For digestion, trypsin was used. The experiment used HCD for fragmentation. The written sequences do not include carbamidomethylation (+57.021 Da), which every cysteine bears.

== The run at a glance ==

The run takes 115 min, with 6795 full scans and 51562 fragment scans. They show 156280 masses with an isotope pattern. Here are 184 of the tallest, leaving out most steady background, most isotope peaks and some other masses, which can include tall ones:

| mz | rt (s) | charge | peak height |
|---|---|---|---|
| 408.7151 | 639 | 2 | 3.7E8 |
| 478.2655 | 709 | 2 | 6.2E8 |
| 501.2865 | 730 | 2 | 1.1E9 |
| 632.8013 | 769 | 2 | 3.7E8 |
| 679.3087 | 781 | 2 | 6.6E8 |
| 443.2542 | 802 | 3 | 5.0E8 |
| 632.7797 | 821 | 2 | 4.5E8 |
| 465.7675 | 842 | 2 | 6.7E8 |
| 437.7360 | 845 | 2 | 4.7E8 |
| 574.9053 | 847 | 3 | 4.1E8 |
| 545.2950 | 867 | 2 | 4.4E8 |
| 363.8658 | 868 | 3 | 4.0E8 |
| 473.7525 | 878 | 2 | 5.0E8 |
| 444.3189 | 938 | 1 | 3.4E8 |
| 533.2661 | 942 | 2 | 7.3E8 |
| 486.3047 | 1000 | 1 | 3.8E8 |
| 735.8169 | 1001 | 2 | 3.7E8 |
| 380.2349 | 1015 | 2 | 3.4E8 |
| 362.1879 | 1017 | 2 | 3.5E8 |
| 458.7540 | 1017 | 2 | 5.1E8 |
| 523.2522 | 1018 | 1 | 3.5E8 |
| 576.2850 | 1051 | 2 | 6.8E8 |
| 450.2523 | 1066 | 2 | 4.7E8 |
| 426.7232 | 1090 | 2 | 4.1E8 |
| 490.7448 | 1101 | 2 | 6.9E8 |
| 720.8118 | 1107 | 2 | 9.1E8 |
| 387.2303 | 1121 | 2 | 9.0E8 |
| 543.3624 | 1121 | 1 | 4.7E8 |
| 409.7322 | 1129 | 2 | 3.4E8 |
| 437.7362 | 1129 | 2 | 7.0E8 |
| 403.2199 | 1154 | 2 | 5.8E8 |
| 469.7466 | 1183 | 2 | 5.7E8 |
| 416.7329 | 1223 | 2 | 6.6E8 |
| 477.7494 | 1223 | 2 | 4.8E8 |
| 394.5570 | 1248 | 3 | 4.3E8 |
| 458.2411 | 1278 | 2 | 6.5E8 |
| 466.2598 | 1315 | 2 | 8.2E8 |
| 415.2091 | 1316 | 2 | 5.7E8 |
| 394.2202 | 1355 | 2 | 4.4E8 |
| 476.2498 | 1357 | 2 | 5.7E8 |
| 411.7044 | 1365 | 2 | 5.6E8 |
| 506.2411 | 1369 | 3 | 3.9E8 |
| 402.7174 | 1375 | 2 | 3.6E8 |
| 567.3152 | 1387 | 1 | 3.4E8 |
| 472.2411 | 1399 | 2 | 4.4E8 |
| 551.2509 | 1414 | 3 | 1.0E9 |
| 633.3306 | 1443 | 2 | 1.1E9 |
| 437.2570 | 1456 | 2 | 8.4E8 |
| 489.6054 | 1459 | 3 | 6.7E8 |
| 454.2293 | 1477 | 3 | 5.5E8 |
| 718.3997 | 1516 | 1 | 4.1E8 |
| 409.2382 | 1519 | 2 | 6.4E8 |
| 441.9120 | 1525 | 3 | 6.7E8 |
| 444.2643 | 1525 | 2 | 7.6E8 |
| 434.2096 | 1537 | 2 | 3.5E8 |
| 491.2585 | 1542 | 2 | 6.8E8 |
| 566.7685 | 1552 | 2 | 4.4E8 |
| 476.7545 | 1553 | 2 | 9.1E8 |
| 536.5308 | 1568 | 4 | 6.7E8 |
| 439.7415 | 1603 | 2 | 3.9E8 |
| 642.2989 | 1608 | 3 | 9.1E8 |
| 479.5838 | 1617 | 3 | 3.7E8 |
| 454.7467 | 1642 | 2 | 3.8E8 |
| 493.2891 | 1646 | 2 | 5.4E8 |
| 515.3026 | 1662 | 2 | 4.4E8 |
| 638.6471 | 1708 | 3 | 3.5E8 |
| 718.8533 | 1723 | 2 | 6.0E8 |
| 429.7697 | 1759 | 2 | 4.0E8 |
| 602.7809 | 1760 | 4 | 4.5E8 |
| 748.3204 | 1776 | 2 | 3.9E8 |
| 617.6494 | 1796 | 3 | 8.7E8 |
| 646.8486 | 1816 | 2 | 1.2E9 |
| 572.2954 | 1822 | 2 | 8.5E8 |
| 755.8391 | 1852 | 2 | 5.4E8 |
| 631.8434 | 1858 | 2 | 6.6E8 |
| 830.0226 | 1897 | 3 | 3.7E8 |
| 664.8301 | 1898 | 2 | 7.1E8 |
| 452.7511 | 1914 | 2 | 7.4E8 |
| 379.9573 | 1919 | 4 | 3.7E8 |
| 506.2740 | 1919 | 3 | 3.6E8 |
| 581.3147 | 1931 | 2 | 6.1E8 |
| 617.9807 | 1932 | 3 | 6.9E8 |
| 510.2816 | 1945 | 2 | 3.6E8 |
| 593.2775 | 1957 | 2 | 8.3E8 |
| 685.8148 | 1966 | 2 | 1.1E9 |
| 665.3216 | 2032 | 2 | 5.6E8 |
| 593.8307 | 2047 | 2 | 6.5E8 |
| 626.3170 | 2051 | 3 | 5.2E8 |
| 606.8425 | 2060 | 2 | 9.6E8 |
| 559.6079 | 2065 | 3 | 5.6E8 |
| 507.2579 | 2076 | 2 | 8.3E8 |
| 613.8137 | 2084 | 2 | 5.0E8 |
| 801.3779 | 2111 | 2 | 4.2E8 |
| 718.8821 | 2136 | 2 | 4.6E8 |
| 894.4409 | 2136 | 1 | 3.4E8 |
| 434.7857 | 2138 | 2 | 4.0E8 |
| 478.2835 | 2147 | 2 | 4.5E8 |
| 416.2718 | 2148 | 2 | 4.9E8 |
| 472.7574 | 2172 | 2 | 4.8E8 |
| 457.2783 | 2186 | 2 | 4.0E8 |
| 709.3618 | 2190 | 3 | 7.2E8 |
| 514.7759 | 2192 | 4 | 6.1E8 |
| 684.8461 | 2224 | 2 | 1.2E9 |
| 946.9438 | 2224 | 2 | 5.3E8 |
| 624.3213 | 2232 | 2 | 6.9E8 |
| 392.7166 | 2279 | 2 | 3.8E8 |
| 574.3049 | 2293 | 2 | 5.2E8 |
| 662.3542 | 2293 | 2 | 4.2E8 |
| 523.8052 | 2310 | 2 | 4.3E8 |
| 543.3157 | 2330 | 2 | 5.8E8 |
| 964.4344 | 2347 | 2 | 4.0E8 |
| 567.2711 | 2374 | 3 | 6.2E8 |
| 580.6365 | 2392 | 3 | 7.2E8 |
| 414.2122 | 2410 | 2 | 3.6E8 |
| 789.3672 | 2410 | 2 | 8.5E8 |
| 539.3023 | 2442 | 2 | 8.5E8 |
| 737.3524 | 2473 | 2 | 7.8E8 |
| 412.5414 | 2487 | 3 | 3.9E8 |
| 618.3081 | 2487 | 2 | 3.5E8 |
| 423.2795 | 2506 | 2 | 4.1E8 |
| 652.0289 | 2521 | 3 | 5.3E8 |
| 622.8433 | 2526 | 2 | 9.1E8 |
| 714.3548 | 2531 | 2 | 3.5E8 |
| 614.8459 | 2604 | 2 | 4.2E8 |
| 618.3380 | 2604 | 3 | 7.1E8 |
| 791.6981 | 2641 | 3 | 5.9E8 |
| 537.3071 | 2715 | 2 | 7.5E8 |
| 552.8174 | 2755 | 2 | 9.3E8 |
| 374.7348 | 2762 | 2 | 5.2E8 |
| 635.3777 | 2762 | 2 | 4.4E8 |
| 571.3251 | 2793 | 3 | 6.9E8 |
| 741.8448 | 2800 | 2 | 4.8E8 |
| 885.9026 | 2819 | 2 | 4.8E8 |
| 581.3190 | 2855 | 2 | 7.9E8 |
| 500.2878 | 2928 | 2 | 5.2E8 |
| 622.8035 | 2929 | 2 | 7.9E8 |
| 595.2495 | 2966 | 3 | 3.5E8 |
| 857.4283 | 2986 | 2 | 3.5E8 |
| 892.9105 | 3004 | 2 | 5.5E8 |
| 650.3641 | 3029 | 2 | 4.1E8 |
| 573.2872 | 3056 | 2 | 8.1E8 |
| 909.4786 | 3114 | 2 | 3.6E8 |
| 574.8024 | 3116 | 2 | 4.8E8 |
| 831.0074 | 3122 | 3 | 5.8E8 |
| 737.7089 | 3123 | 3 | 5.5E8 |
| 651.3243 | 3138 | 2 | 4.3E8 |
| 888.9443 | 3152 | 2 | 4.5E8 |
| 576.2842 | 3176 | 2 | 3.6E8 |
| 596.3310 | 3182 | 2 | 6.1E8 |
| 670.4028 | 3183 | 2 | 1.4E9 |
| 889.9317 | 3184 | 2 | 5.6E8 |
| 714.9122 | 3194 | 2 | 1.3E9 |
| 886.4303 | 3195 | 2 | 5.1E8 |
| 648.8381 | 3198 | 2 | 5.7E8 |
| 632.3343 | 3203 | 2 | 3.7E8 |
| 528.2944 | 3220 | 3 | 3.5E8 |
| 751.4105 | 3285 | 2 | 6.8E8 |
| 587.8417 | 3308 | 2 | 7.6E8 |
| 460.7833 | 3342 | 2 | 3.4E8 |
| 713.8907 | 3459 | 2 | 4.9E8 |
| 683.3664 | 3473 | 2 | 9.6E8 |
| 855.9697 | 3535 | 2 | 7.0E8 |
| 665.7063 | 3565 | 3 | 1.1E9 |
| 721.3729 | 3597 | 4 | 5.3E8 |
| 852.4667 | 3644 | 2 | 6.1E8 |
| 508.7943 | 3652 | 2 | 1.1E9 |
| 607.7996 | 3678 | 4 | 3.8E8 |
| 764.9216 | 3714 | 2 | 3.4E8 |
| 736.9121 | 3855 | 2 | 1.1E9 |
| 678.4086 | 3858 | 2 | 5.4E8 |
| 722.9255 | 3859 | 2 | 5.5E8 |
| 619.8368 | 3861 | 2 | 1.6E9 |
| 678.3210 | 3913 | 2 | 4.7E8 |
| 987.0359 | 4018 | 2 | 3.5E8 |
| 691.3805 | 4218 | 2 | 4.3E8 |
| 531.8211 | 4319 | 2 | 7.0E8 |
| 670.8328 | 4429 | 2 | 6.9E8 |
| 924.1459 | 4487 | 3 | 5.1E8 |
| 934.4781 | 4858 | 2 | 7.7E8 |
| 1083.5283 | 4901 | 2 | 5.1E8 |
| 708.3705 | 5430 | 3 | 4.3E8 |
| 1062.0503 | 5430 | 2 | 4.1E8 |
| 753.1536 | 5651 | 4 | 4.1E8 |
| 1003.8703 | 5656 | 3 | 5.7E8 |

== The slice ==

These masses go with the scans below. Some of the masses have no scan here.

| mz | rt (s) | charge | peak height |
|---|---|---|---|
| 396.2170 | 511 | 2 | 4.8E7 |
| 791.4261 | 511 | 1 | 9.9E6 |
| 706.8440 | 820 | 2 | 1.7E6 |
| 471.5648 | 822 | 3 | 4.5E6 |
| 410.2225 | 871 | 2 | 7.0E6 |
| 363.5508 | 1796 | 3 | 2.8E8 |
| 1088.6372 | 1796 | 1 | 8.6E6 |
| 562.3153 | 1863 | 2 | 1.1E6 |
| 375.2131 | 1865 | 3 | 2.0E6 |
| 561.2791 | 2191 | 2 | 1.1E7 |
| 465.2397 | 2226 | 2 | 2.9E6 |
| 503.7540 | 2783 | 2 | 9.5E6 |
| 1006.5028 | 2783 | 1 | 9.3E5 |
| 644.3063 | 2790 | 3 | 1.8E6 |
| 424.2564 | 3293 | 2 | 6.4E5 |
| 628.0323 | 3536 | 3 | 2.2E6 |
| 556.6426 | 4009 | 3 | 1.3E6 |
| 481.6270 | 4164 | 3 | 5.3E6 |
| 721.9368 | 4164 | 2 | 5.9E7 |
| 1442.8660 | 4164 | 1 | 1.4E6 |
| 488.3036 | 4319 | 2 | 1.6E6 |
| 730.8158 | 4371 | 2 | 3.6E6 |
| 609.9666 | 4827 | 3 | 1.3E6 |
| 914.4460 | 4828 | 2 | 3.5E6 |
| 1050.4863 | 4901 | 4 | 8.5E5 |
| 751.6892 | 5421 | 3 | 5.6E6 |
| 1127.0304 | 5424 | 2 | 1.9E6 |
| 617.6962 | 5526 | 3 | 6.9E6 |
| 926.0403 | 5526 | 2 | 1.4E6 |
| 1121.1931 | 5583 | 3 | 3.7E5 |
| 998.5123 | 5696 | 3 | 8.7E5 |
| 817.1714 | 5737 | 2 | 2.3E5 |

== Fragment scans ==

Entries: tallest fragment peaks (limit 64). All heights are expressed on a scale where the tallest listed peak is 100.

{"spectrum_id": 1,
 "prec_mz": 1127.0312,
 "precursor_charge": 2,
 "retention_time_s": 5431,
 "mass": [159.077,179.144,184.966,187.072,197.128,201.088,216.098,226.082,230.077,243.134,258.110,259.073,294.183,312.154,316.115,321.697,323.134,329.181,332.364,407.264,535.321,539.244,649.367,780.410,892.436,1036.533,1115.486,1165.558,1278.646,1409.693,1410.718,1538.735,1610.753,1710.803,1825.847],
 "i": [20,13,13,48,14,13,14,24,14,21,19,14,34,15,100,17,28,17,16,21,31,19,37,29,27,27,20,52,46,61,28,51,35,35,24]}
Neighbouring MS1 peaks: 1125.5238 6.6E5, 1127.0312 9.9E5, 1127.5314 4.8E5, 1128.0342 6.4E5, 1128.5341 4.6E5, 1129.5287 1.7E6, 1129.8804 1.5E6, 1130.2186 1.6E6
Putative peptide: DAELNTAEMLEQQMNQLFK, probability 99%
Annotated peaks: 316.115: b3; 1409.693: y11; 1165.558: y9; 1538.735: y12; 187.072: b2; 1278.646: y10; 649.367: y5; 1710.803: y14; 294.183: y2; 535.321: y4; 780.410: y6; 1036.533: y8; 407.264: y3; 243.134: internal EL; 159.077: a2; 258.110: internal EQ; 329.181: internal LNT; 216.098: internal NT; 201.088: internal AE

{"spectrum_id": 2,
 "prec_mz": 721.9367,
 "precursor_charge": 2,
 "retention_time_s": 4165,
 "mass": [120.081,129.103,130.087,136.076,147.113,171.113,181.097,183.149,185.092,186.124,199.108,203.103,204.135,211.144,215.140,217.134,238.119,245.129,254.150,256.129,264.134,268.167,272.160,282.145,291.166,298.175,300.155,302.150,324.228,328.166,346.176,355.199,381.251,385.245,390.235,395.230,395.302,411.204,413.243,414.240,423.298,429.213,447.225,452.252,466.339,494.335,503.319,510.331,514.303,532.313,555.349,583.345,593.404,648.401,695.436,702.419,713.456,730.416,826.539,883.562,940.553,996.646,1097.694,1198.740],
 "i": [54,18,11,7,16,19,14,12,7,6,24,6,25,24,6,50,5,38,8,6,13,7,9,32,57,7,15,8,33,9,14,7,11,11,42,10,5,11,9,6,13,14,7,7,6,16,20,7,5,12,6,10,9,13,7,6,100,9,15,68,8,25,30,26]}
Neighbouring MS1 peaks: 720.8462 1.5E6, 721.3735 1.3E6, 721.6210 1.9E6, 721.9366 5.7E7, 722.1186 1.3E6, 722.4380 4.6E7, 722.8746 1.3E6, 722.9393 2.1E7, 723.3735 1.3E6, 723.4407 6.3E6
Putative peptide: FPTTLGLPLIVSGK, probability 99%
Annotated peaks: 713.456: y7; 883.562: y9; 291.166: y3; 120.081: imm F; 217.134: a2; 390.235: y4; 245.129: b2; 324.228: internal LPL; 282.145: internal PTT-H2O; 1097.694: y11; 1198.740: y12; 204.135: y2; 996.646: y10; 211.144: internal LP; 199.108: internal PT; 503.319: y5; 171.113: internal LG; 129.103: y1-H2O; 147.113: y1; 300.155: internal PTT; 826.539: y8; 181.097: internal PT-H2O; 346.176: b3; 429.213: b4-H2O; 648.401: y13++; 423.298: internal PLIV; 183.149: internal LP-CO; 381.251: internal LGLP; 130.087: y1-NH3; 385.245: internal TLGL; 583.345: internal PTTLGL; 730.416: b7; 328.166: b3-H2O; 272.160: internal TLG; 413.243: internal PTTL; 940.553: b9; 254.150: internal TLG-H2O; 447.225: b4; 185.092: internal TT-H2O; 268.167: internal GLP; 510.331: internal PLIVS; 702.419: a7; 203.103: internal TT; 186.124: y2-H2O; 215.140: internal TL

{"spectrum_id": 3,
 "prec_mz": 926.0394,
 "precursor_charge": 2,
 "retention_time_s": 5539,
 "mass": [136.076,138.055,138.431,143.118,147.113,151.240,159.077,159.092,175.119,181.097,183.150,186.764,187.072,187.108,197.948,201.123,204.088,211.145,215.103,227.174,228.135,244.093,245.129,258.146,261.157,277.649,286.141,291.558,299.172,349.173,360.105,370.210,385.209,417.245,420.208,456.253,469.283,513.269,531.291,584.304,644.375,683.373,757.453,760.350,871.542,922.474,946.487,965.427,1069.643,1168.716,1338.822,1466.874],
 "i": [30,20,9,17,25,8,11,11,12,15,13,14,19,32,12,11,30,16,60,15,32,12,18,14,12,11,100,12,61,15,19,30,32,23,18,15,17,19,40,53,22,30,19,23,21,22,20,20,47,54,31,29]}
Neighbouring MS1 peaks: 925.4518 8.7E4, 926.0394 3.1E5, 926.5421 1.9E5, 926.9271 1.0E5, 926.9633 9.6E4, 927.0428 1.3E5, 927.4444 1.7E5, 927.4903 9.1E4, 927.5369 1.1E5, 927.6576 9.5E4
Putative peptide: DVAVQAVVAQILLNAAQK, probability 99%
Annotated peaks: 286.141: b3; 299.172: internal AVQ; 215.103: b2; 1168.716: y11; 584.304: b6; 1069.643: y10; 531.291: y5; 187.108: a2; 228.135: internal VQ; 385.209: b4; 1338.822: y13; 370.210: internal AVQA; 683.373: b7; 1466.874: y14; 147.113: y1; 417.245: y4; 644.375: y6; 757.453: y7; 513.269: b5; 227.174: internal IL; 258.146: a3

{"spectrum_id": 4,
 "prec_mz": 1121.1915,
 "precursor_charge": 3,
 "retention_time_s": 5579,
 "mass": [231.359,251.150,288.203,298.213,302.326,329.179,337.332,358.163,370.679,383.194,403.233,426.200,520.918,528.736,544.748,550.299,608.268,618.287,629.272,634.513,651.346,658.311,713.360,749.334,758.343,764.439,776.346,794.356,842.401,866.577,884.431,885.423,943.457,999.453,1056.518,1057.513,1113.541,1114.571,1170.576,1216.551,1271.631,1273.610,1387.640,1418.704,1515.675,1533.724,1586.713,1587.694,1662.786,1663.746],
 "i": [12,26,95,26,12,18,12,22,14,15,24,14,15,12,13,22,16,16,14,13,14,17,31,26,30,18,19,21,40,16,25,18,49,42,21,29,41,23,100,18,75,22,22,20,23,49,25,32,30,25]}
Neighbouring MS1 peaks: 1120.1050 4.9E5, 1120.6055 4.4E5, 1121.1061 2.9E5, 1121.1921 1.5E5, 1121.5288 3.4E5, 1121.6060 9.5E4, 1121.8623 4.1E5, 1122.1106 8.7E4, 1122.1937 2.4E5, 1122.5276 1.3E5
Putative peptide: LHGGYENLDGGTTAEALEDFTGGLTEYFDLR, probability 99%
Annotated peaks: 1170.576: y10; 288.203: y2; 1271.631: y11; 1533.724: y13; 943.457: y7; 999.453: b9; 1113.541: y9; 842.401: y6; 713.360: y5; 758.343: b15++; 1662.786: y14; 749.334: b15-H2O++; 251.150: b2; 884.431: b8; 1586.713: b16; 403.233: y3; 1515.675: b15; 550.299: y4; 358.163: internal LED; 1056.518: y8; 1418.704: y12; 658.311: b13++; 528.736: b10++

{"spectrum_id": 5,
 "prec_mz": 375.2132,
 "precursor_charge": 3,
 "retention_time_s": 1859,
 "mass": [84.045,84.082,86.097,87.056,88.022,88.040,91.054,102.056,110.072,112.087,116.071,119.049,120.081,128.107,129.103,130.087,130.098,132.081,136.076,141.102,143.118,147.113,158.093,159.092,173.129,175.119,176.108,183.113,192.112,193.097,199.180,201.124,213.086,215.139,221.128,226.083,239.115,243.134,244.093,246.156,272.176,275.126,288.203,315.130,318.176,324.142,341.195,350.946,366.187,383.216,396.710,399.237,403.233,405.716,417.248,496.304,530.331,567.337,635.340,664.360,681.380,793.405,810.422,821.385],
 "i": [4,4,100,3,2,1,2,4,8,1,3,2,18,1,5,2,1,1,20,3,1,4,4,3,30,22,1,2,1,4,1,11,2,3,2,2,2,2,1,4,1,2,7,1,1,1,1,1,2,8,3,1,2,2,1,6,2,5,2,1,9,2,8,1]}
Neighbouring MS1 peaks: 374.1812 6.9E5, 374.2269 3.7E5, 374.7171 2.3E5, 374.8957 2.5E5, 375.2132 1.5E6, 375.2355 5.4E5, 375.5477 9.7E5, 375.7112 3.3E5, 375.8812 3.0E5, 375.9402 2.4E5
Putative peptide: ISLENAIHAR, probability 99%
Annotated peaks: 86.097: imm L/I; 173.129: a2; 175.119: y1; 201.124: b2; 681.380: y6; 110.072: imm H; 810.422: y7; 383.216: y3; 496.304: y4; 567.337: y5; 246.156: y2; 102.056: imm E; 158.093: y1-NH3; 84.045: imm E-H2O; 215.139: internal LE-CO; 87.056: imm N; 396.710: y7-H2O++; 243.134: internal LE; 366.187: y3-NH3; 226.083: internal EN-H2O; 183.113: b2-H2O; 405.716: y7++; 112.087: imm R-NH3; 192.112: y3++; 315.130: internal ENA; 664.360: y6-NH3; 341.195: y6++; 244.093: internal EN

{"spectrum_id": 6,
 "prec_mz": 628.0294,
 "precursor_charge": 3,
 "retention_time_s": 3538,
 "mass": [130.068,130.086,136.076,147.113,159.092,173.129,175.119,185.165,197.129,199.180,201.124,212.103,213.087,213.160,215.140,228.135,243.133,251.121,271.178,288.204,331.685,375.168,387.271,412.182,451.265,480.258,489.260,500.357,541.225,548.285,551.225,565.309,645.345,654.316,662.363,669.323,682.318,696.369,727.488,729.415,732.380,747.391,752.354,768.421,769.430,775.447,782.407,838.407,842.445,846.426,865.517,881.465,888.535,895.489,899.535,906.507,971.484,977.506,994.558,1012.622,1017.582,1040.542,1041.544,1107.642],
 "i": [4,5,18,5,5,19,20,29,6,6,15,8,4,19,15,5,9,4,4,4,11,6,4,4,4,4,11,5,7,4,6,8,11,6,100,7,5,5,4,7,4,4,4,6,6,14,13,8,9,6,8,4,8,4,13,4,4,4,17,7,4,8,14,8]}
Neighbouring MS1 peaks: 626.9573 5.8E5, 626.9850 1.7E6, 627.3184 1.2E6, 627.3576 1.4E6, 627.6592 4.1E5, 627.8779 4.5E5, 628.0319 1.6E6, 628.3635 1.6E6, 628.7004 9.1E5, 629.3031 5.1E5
Putative peptide: VLIKPDAQELIPNYLR, probability 90%
Annotated peaks: 662.363: y5; 185.165: a2; 175.119: y1; 213.160: b2; 136.076: imm Y; 994.558: b9; 215.140: internal EL-CO; 775.447: y6; 331.685: y5++; 243.133: internal EL; 865.517: b8; 888.535: y7; 565.309: y4; 212.103: internal PN; 1107.642: b10; 541.225: internal PDAQE; 375.168: internal PNY; 271.178: y2-NH3; 213.087: internal PD; 412.182: internal PDAQ; 288.204: y2; 1017.582: y8; 451.265: y3; 548.285: y4-NH3

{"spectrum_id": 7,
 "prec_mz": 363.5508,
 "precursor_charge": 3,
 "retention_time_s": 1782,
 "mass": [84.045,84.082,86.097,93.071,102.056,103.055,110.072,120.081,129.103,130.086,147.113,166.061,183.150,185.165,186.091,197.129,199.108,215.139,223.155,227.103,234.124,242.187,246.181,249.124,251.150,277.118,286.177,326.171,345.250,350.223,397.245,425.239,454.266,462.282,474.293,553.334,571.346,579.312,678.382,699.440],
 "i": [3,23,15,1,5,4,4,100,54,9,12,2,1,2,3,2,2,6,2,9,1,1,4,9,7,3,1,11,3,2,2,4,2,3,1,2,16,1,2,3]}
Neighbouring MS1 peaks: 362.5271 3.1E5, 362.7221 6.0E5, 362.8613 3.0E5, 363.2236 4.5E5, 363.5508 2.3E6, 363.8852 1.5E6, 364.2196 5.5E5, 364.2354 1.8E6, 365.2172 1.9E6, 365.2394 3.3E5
Putative peptide: FEIKPEVVK, probability 99%
Annotated peaks: 120.081: imm F; 129.103: y1-H2O; 84.082: imm K-NH3; 571.346: y5; 86.097: imm L/I; 147.113: y1; 326.171: internal PEV; 130.086: y1-NH3; 227.103: internal PE; 249.124: a2; 102.056: imm E; 246.181: y2; 425.239: internal PEVV; 462.282: y8-H2O++; 84.045: imm E-H2O; 699.440: y6; 277.118: b2; 345.250: y3; 199.108: internal PE-CO; 350.223: y6++; 454.266: internal KPEV; 553.334: y5-H2O; 286.177: y5++; 242.187: internal IK; 474.293: y4

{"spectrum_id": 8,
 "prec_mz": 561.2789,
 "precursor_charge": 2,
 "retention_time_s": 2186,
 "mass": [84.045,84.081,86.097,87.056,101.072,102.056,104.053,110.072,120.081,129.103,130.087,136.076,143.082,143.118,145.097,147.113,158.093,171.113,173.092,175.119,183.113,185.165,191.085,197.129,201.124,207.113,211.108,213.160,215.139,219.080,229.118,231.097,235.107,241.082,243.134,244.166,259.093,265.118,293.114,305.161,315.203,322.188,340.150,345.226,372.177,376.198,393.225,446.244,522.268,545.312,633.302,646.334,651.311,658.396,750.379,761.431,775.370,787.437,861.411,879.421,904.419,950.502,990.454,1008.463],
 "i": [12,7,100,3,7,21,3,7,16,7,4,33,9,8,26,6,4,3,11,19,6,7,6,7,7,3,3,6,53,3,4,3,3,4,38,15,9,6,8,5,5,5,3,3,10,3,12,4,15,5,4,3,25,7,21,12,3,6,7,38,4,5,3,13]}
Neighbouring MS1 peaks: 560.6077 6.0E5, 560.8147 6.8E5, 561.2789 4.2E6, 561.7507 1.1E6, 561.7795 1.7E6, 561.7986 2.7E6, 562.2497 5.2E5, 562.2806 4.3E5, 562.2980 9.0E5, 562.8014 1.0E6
Putative peptide: LEEVEEAFR, probability 99%
Annotated peaks: 86.097: imm L/I; 215.139: a2; 879.421: y7; 243.134: b2; 651.311: y5; 750.379: y6; 102.056: imm E; 175.119: y1; 120.081: imm F; 522.268: y4; 1008.463: y8; 393.225: y3; 84.045: imm E-H2O; 372.177: b3; 259.093: internal EE; 201.124: internal EV-CO; 861.411: y7-H2O; 305.161: y2-NH3; 322.188: y2; 633.302: y5-H2O; 241.082: internal EE-H2O; 229.118: internal EV; 158.093: y1-NH3; 376.198: y3-NH3; 211.108: internal EV-H2O; 990.454: y8-H2O; 231.097: internal EE-CO
Probable co-eluting peptide: TAYEIVMAPK, charge 2, m/z 561.80; its peaks: 147.113: y1; 173.092: b2; 244.166: y2; 315.203: y3; 446.244: y4; 545.312: y5; 658.396: y6; 787.437: y7; 950.502: y8

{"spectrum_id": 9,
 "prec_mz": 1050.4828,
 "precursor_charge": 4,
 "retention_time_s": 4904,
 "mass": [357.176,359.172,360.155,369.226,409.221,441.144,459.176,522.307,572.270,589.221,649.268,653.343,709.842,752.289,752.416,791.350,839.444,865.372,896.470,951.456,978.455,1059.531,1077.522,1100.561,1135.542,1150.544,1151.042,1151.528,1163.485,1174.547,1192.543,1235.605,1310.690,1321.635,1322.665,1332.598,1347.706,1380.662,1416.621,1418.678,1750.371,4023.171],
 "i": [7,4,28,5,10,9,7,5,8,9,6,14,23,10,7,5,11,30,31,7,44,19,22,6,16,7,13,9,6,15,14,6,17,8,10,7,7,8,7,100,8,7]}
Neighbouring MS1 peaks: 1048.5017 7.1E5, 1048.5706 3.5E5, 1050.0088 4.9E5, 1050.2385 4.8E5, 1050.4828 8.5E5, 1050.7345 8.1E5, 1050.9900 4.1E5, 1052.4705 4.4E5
Putative peptide: SDRDDYLIVDSTNSN(deam)DGIENTENLVPFDYGSVMLYAR, probability 30%; else SDRDDYLIVDSTNSNDGIEN(deam)TENLVPFDYGSVMLYAR, probability 30%; else SDRDDYLIVDSTNSNDGIENTEN(deam)LVPFDYGSVMLYAR, probability 15%; else SDRDDYLIVDSTN(deam)SNDGIENTENLVPFDYGSVMLYAR, probability 5%
Annotated peaks under the best match: 1418.678: y12; 978.455: b8; 896.470: y8; 865.372: b7; 360.155: internal PFD; 709.842: y12++; 1077.522: b9; 1059.531: y9; 1174.547: y10; 1192.543: b10; 653.343: y5; 839.444: y7; 752.289: b6; 409.221: y3; 589.221: b5; 1321.635: y11; 1332.598: b24-H2O++; 357.176: internal IEN; 752.416: y6; 1163.485: b21++; 791.350: b14++; 522.307: y4; 359.172: b3

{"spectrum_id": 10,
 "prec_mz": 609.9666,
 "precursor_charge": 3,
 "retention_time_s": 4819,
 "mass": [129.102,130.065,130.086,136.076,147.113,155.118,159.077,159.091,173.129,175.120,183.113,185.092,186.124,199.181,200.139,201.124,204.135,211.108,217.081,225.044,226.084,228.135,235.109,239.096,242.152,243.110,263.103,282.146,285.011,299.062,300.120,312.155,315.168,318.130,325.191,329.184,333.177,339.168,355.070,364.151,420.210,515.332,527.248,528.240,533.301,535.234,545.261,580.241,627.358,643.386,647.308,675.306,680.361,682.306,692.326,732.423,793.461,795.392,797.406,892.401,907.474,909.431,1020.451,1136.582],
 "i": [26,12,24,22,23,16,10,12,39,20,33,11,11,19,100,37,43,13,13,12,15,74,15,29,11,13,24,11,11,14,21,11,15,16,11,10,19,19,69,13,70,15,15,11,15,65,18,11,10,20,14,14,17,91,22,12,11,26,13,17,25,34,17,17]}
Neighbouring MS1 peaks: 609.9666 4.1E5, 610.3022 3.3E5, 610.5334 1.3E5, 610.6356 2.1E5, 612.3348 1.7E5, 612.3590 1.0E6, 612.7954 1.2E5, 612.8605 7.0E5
Putative peptide: NLTTDFVQNLFDSEGK, probability 99%
Annotated peaks: 200.139: a2; 682.306: y6; 228.135: b2; 420.210: y4; 535.234: y5; 204.135: y2; 909.431: y8; 129.102: y1-H2O; 795.392: y7; 130.086: y1-NH3; 263.103: internal DF; 147.113: y1; 692.326: b6; 300.120: internal TTD-H2O; 333.177: y3; 545.261: b5; 892.401: y8-NH3; 318.130: internal TTD; 527.248: b5-H2O; 235.109: internal DF-CO; 315.168: y3-H2O; 675.306: b6-NH3; 243.110: internal QN; 217.081: internal TD; 211.108: b2-NH3; 364.151: internal TDF; 186.124: y2-H2O; 312.155: b3-NH3; 329.184: b3

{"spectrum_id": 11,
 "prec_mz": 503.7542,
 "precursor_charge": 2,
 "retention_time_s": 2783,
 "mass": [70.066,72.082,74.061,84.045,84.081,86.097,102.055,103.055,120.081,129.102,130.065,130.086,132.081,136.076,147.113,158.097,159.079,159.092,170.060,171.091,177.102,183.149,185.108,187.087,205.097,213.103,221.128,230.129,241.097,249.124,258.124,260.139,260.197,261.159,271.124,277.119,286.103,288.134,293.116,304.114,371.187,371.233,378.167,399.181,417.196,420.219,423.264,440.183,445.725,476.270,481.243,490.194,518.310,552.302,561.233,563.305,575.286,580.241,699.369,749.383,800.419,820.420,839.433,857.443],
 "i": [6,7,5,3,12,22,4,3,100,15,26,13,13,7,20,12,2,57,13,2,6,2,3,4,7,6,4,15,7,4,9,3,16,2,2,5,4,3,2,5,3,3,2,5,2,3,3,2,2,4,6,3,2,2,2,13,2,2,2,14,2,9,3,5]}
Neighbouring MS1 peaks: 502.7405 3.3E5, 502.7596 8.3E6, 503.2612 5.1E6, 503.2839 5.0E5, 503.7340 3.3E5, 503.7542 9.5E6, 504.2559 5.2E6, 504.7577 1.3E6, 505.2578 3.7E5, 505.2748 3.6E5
Putative peptide: WAWSSEIK, probability 99%
Annotated peaks: 159.092: imm W; 86.097: imm L/I; 147.113: y1; 260.197: y2; 129.102: y1-H2O; 230.129: a2; 749.383: y6; 563.305: y5; 130.086: y1-NH3; 84.081: imm K-NH3; 820.420: y7; 258.124: b2; 304.114: internal SSE; 476.270: y4; 102.055: imm E; 286.103: internal SSE-H2O; 84.045: imm E-H2O; 490.194: internal WSSE; 371.233: y3-H2O; 417.196: internal SSEI

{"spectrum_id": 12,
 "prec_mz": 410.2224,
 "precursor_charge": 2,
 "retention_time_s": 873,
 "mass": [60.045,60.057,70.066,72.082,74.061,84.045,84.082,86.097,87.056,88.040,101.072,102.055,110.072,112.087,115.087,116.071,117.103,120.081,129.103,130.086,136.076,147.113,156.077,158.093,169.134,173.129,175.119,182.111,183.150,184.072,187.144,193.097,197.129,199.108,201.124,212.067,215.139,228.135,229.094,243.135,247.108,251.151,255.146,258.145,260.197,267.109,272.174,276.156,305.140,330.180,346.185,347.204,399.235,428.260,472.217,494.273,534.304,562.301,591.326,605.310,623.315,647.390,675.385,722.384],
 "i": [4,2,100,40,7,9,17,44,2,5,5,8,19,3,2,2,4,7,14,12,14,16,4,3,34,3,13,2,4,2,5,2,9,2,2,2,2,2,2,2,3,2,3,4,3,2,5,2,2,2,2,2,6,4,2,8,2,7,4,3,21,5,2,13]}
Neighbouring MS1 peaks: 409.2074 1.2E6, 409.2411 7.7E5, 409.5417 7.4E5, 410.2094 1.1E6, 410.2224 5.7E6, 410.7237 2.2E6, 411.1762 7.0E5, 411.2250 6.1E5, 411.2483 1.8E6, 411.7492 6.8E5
Putative peptide: PVEFTAR, probability 98%
Annotated peaks: 70.066: imm P; 72.082: imm V; 169.134: a2; 623.315: y5; 722.384: y6; 175.119: y1; 197.129: b2; 84.045: imm E-H2O; 494.273: y4; 102.055: imm E; 120.081: imm F; 74.061: imm T; 158.093: y1-NH3; 112.087: imm R-NH3; 605.310: y5-H2O; 347.204: y3; 330.180: y3-NH3

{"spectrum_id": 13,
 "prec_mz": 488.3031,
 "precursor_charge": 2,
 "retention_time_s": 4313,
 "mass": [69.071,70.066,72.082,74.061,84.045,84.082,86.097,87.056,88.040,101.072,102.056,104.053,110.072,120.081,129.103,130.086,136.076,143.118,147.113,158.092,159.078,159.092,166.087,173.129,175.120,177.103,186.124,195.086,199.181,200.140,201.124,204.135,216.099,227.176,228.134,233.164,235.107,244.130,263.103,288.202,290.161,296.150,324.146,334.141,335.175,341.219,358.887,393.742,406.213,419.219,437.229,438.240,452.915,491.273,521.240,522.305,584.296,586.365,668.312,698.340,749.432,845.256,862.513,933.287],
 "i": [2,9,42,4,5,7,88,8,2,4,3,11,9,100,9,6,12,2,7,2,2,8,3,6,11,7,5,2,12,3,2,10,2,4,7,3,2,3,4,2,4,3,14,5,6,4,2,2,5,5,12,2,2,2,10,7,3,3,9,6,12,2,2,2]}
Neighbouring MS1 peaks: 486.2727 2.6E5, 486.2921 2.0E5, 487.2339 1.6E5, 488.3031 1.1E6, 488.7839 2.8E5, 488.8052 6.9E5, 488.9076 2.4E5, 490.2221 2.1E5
Putative peptide: ILNLFSLR, probability 70%
Annotated peaks: 120.081: imm F; 86.097: imm L/I; 199.181: a2; 749.432: y6; 175.120: y1; 87.056: imm N; 228.134: internal LN; 522.305: y4; 173.129: internal SL-CO; 341.219: b3; 227.176: b2; 200.140: internal LN-CO; 235.107: internal FS; 158.092: y1-NH3; 862.513: y7; 288.202: y2; 201.124: internal SL

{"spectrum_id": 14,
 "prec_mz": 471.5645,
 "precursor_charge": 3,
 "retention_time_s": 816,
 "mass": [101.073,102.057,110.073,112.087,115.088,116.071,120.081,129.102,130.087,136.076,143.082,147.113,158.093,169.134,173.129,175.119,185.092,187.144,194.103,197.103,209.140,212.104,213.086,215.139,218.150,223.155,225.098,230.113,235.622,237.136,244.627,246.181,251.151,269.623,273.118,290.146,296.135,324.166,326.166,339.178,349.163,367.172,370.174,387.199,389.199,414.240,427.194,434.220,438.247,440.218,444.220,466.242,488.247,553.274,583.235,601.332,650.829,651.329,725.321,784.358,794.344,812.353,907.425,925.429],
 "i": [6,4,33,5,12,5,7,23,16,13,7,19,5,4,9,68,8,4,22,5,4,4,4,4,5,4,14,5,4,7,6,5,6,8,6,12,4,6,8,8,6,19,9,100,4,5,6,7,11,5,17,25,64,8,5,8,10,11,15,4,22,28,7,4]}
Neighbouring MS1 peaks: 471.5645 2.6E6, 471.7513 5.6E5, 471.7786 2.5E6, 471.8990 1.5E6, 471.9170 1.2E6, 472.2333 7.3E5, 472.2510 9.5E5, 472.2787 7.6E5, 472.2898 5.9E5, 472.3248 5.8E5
Putative peptide: AASHVSGDSLTPDR, probability 99%
Annotated peaks: 387.199: y3; 175.119: y1; 488.247: y4; 110.073: imm H; 812.353: b9; 466.242: b5; 194.103: y3++; 794.344: b9-H2O; 367.172: b4; 725.321: b8; 225.098: internal SH; 290.146: y2; 115.088: a2; 438.247: a5; 370.174: y3-NH3; 185.092: internal PD-CO; 601.332: y5; 553.274: b6; 339.178: a4; 143.082: b2; 907.425: b10-H2O; 237.136: internal HV; 324.166: internal SHV; 244.627: y4++; 273.118: y2-NH3; 349.163: b4-H2O; 158.093: y1-NH3; 197.103: internal SH-CO; 112.087: imm R-NH3; 230.113: b3; 209.140: internal HV-CO; 215.139: internal LT; 235.622: y4-H2O++; 784.358: a9; 187.144: internal LT-CO; 296.135: internal ASH; 213.086: internal PD; 212.104: b3-H2O

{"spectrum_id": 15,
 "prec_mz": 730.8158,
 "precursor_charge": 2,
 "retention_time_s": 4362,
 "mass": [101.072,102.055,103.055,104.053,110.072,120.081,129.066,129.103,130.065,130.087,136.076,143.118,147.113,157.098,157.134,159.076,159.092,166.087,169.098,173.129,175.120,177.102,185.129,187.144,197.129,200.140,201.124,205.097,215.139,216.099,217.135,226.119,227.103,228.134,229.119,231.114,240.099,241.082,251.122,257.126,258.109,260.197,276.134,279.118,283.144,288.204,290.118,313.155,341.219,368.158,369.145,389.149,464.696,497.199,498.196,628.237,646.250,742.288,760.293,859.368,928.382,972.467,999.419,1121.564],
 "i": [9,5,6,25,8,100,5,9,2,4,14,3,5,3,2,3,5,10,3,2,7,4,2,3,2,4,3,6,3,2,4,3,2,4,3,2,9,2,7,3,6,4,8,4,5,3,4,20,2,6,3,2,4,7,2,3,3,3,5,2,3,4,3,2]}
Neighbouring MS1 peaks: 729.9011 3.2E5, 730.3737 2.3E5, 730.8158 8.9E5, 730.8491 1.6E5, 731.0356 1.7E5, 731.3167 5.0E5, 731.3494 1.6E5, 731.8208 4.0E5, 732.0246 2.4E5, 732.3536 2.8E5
Putative peptide: EQQEMGGVSAMFF, probability 99%
Annotated peaks: 120.081: imm F; 104.053: imm M; 313.155: y2; 166.087: y1; 101.072: imm Q; 240.099: b2-H2O; 129.103: internal GV-CO; 497.199: b4-H2O; 251.122: internal MF-CO; 368.158: b3-H2O; 258.109: b2; 102.055: a1; 760.293: b7; 279.118: internal MF; 290.118: internal SAM; 157.098: internal GV; 999.419: b10-H2O; 628.237: b5-H2O; 257.126: internal QQ; 369.145: b3-NH3; 159.076: internal SA; 928.382: b9-H2O; 646.250: b5; 742.288: b7-H2O; 241.082: b2-NH3; 389.149: internal QEM; 859.368: b8

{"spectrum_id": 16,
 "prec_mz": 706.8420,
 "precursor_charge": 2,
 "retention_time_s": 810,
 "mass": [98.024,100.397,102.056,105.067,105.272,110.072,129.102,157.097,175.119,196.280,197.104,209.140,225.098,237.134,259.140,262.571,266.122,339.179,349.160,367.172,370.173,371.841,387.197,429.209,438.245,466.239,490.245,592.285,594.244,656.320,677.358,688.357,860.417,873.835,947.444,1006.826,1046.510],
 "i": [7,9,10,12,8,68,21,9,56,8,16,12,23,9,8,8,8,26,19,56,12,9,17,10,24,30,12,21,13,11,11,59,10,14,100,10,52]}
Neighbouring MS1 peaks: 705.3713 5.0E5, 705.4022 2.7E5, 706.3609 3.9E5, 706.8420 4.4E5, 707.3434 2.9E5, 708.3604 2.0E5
Same neutral mass as scan 14, at another charge and at about the same time. Recurring here: that scan's b4, b5, y1 and y3.
Putative peptide: AASHVSGDSLTPDR, probability 99%
Annotated peaks: 947.444: y9; 110.072: imm H; 688.357: y6; 175.119: y1; 367.172: b4; 1046.510: y10; 466.239: b5; 339.179: a4; 438.245: a5; 225.098: internal SH; 592.285: y11++; 349.160: b4-H2O; 387.197: y3; 197.104: internal SH-CO; 370.173: y3-NH3; 209.140: internal HV-CO; 860.417: y8; 237.134: internal HV

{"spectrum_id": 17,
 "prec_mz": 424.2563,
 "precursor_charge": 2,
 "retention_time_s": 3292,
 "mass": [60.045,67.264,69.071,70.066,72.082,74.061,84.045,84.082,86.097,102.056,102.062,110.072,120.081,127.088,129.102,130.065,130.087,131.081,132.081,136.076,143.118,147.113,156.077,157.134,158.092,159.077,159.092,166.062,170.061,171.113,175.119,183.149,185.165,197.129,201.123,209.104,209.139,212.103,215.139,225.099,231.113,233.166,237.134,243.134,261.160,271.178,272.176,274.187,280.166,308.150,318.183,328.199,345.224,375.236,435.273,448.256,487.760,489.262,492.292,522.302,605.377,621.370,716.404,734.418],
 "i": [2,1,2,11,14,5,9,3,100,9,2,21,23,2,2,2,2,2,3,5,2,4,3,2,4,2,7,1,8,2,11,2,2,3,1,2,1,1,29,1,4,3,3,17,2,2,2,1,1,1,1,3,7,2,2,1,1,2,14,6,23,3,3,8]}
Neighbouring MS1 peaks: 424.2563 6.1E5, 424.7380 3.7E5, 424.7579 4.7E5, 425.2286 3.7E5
Putative peptide: LELFGLR, probability 99%
Annotated peaks: 86.097: imm L/I; 215.139: a2; 120.081: imm F; 605.377: y5; 243.134: b2; 492.292: y4; 175.119: y1; 102.056: imm E; 84.045: imm E-H2O; 734.418: y6; 345.224: y3; 158.092: y1-NH3; 328.199: y3-NH3; 716.404: y6-H2O; 233.166: internal LF-CO; 143.118: internal GL-CO; 261.160: internal LF; 171.113: internal GL; 271.178: y2-NH3; 318.183: internal LFG

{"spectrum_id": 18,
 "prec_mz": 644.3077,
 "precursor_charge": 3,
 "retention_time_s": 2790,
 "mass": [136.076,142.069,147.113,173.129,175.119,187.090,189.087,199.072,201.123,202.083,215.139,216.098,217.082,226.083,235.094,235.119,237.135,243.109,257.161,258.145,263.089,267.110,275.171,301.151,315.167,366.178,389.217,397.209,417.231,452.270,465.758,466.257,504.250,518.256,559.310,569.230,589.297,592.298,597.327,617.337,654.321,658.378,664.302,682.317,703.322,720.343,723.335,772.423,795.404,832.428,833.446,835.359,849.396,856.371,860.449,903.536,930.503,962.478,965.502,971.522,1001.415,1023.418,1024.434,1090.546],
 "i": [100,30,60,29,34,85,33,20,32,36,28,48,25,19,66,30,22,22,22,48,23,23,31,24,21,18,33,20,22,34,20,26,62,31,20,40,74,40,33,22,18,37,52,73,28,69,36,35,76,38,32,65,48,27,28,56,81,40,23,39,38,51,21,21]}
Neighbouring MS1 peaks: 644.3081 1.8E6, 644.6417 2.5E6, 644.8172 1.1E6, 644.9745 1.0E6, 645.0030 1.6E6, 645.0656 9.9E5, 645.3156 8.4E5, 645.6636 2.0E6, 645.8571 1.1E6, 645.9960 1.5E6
Putative peptide: NTHESLLLGMDMAENQK, probability 99%
Annotated peaks: 795.404: b7; 589.297: y5; 682.317: b6; 720.343: y6; 835.359: y7; 147.113: y1; 664.302: b6-H2O; 1023.418: y9; 216.098: b2; 258.145: y2-NH3; 849.396: y15-H2O++; 569.230: b5; 389.217: y3; 275.171: y2; 518.256: y4; 965.502: b9; 257.161: y2-H2O; 199.072: b2-NH3; 654.321: a6

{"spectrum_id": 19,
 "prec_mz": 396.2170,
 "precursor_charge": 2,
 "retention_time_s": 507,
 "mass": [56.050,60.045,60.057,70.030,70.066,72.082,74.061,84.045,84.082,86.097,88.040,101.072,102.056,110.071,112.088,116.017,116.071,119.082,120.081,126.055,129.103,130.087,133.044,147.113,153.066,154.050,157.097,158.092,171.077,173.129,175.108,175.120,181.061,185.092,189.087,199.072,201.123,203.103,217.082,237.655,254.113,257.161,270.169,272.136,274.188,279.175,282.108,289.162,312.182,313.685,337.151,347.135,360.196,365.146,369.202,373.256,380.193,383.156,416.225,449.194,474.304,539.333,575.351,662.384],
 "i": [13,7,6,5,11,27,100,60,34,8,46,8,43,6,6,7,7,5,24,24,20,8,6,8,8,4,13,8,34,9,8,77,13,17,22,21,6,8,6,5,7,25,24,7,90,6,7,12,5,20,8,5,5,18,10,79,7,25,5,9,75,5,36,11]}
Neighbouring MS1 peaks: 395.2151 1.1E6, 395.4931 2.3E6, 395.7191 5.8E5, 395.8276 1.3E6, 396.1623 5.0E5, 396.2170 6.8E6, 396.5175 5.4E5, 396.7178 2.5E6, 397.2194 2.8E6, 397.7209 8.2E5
Putative peptide: ESTTVVR, probability 99%
Annotated peaks: 74.061: imm T; 274.188: y2; 373.256: y3; 175.120: y1; 474.304: y4; 84.045: imm E-H2O; 102.056: a1; 575.351: y5; 72.082: imm V; 257.161: y2-NH3; 189.087: a2; 199.072: b2-H2O; 185.092: internal TT-H2O; 662.384: y6; 173.129: internal TV-CO; 175.108: internal TT-CO; 203.103: internal TT; 158.092: y1-NH3; 60.045: imm S; 201.123: internal TV; 279.175: y5-H2O++; 217.082: b2; 112.088: imm R-NH3; 237.655: y4++

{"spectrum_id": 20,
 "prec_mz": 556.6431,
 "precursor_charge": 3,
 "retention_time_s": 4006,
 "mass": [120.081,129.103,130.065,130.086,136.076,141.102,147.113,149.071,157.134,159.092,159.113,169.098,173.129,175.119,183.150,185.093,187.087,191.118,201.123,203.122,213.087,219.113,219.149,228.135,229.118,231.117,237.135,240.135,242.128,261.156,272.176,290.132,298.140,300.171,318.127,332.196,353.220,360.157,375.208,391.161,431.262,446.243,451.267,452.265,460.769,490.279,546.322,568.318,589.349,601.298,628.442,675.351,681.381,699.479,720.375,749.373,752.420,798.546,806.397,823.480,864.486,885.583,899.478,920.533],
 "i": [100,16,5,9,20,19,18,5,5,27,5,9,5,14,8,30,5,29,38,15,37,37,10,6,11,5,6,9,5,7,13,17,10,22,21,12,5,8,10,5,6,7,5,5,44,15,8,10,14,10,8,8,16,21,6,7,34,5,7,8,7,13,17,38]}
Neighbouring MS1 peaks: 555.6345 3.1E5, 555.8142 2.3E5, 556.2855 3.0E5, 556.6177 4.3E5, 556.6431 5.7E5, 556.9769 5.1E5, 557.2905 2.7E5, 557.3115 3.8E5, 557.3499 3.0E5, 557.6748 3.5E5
Putative peptide: FALWMVPAAIHVANK, probability 99%
Annotated peaks: 120.081: imm F; 460.769: y9++; 920.533: y9; 219.113: b2; 191.118: a2; 159.092: imm W; 147.113: y1; 129.103: y1-H2O; 490.279: internal PAAIH; 589.349: internal PAAIHV; 332.196: b3; 568.318: y5; 130.086: y1-NH3; 240.135: internal PAA; 823.480: y8; 446.243: y12+++; 261.156: y2; 431.262: y4; 353.220: internal PAAI
Probable co-eluting peptide: DLSVAGLVIVK, charge 2, m/z 557.35; its peaks: 229.118: b2; 628.442: y6; 699.479: y7; 798.546: y8; 885.583: y9

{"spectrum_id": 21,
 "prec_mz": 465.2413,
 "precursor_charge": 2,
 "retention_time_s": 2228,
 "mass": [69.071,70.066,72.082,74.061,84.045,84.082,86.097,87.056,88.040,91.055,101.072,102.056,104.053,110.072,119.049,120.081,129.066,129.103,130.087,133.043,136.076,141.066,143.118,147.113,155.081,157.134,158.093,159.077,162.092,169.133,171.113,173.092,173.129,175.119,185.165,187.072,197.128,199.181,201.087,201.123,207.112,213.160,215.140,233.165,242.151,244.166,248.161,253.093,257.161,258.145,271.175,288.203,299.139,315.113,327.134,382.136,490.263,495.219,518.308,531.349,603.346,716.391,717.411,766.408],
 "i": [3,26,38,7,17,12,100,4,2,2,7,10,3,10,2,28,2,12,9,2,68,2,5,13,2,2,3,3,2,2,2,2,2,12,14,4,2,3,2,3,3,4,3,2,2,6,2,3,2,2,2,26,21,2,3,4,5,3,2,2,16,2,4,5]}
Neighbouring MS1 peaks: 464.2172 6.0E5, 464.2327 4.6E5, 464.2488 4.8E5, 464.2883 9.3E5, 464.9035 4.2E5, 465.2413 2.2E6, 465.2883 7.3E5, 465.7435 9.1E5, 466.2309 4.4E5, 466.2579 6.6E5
Putative peptide: YYLSDLR, probability 98%
Annotated peaks: 86.097: imm L/I; 136.076: imm Y; 288.203: y2; 299.139: a2; 603.346: y5; 175.119: y1; 490.263: y4; 766.408: y6; 201.123: internal LS; 327.134: b2; 158.093: y1-NH3; 88.040: imm D; 271.175: y2-NH3; 173.129: internal LS-CO

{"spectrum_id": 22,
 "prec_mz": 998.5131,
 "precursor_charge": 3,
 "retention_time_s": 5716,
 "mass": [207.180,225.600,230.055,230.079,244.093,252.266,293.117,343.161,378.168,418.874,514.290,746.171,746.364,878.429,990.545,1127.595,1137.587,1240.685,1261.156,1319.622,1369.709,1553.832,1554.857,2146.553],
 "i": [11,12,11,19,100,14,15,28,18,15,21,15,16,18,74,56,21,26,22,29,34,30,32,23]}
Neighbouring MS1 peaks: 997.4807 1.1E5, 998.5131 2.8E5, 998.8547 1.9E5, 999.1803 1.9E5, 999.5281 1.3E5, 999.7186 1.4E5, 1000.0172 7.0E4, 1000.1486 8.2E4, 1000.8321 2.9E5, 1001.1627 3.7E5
Putative peptide: DQVYDVAADLYSVAIEIHPTAVLYGNR picked at isotope +1, probability 90%
Annotated peaks: 244.093: b2; 990.545: y9; 1127.595: y10; 1369.709: y12; 1553.832: y14; 343.161: b3; 1240.685: y11; 378.168: internal VYD

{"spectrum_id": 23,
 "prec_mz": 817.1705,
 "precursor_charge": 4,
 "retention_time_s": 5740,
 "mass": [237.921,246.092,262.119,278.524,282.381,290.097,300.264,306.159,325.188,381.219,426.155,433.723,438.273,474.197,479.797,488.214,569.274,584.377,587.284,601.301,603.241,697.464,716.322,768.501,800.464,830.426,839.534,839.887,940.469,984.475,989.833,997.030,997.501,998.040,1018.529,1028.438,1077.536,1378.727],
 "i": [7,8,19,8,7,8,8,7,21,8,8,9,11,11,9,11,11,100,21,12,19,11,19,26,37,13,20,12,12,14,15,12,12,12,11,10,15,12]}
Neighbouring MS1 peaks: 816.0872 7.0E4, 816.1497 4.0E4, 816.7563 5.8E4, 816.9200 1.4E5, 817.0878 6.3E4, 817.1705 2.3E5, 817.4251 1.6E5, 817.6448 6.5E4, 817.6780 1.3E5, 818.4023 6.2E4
Putative peptide: no peptide assigned

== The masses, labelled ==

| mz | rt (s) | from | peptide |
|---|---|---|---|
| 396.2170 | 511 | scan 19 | ESTTVVR |
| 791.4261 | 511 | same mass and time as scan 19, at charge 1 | ESTTVVR |
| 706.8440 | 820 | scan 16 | AASHVSGDSLTPDR |
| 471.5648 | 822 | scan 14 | AASHVSGDSLTPDR |
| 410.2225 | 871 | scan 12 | PVEFTAR |
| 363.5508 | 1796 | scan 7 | FEIKPEVVK |
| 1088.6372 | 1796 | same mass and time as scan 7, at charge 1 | FEIKPEVVK |
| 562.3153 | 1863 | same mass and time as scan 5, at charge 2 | ISLENAIHAR |
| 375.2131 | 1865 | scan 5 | ISLENAIHAR |
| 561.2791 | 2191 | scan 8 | LEEVEEAFR |
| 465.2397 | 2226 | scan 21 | YYLSDLR |
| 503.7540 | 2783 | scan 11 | WAWSSEIK |
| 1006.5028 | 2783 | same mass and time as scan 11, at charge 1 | WAWSSEIK |
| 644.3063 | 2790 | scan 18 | NTHESLLLGMDMAENQK |
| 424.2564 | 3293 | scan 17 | LELFGLR |
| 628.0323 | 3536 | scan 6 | VLIKPDAQELIPNYLR |
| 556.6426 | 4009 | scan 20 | FALWMVPAAIHVANK |
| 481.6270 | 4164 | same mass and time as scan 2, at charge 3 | FPTTLGLPLIVSGK |
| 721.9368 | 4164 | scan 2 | FPTTLGLPLIVSGK |
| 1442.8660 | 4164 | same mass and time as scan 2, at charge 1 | FPTTLGLPLIVSGK |
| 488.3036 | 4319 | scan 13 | ILNLFSLR (uncertain) |
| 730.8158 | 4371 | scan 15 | EQQEMGGVSAMFF |
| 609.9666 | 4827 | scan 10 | NLTTDFVQNLFDSEGK |
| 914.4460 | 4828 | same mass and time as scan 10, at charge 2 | NLTTDFVQNLFDSEGK |
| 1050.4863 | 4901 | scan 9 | SDRDDYLIVDSTNSN(deam)DGIENTENLVPFDYGSVMLYAR (uncertain) |
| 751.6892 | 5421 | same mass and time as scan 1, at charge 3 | DAELNTAEMLEQQMNQLFK |
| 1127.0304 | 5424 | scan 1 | DAELNTAEMLEQQMNQLFK |
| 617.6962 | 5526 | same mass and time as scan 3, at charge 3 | DVAVQAVVAQILLNAAQK |
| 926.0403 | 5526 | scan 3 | DVAVQAVVAQILLNAAQK |
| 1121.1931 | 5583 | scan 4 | LHGGYENLDGGTTAEALEDFTGGLTEYFDLR |
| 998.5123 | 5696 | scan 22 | DQVYDVAADLYSVAIEIHPTAVLYGNR picked at isotope +1 |
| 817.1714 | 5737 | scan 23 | unassigned |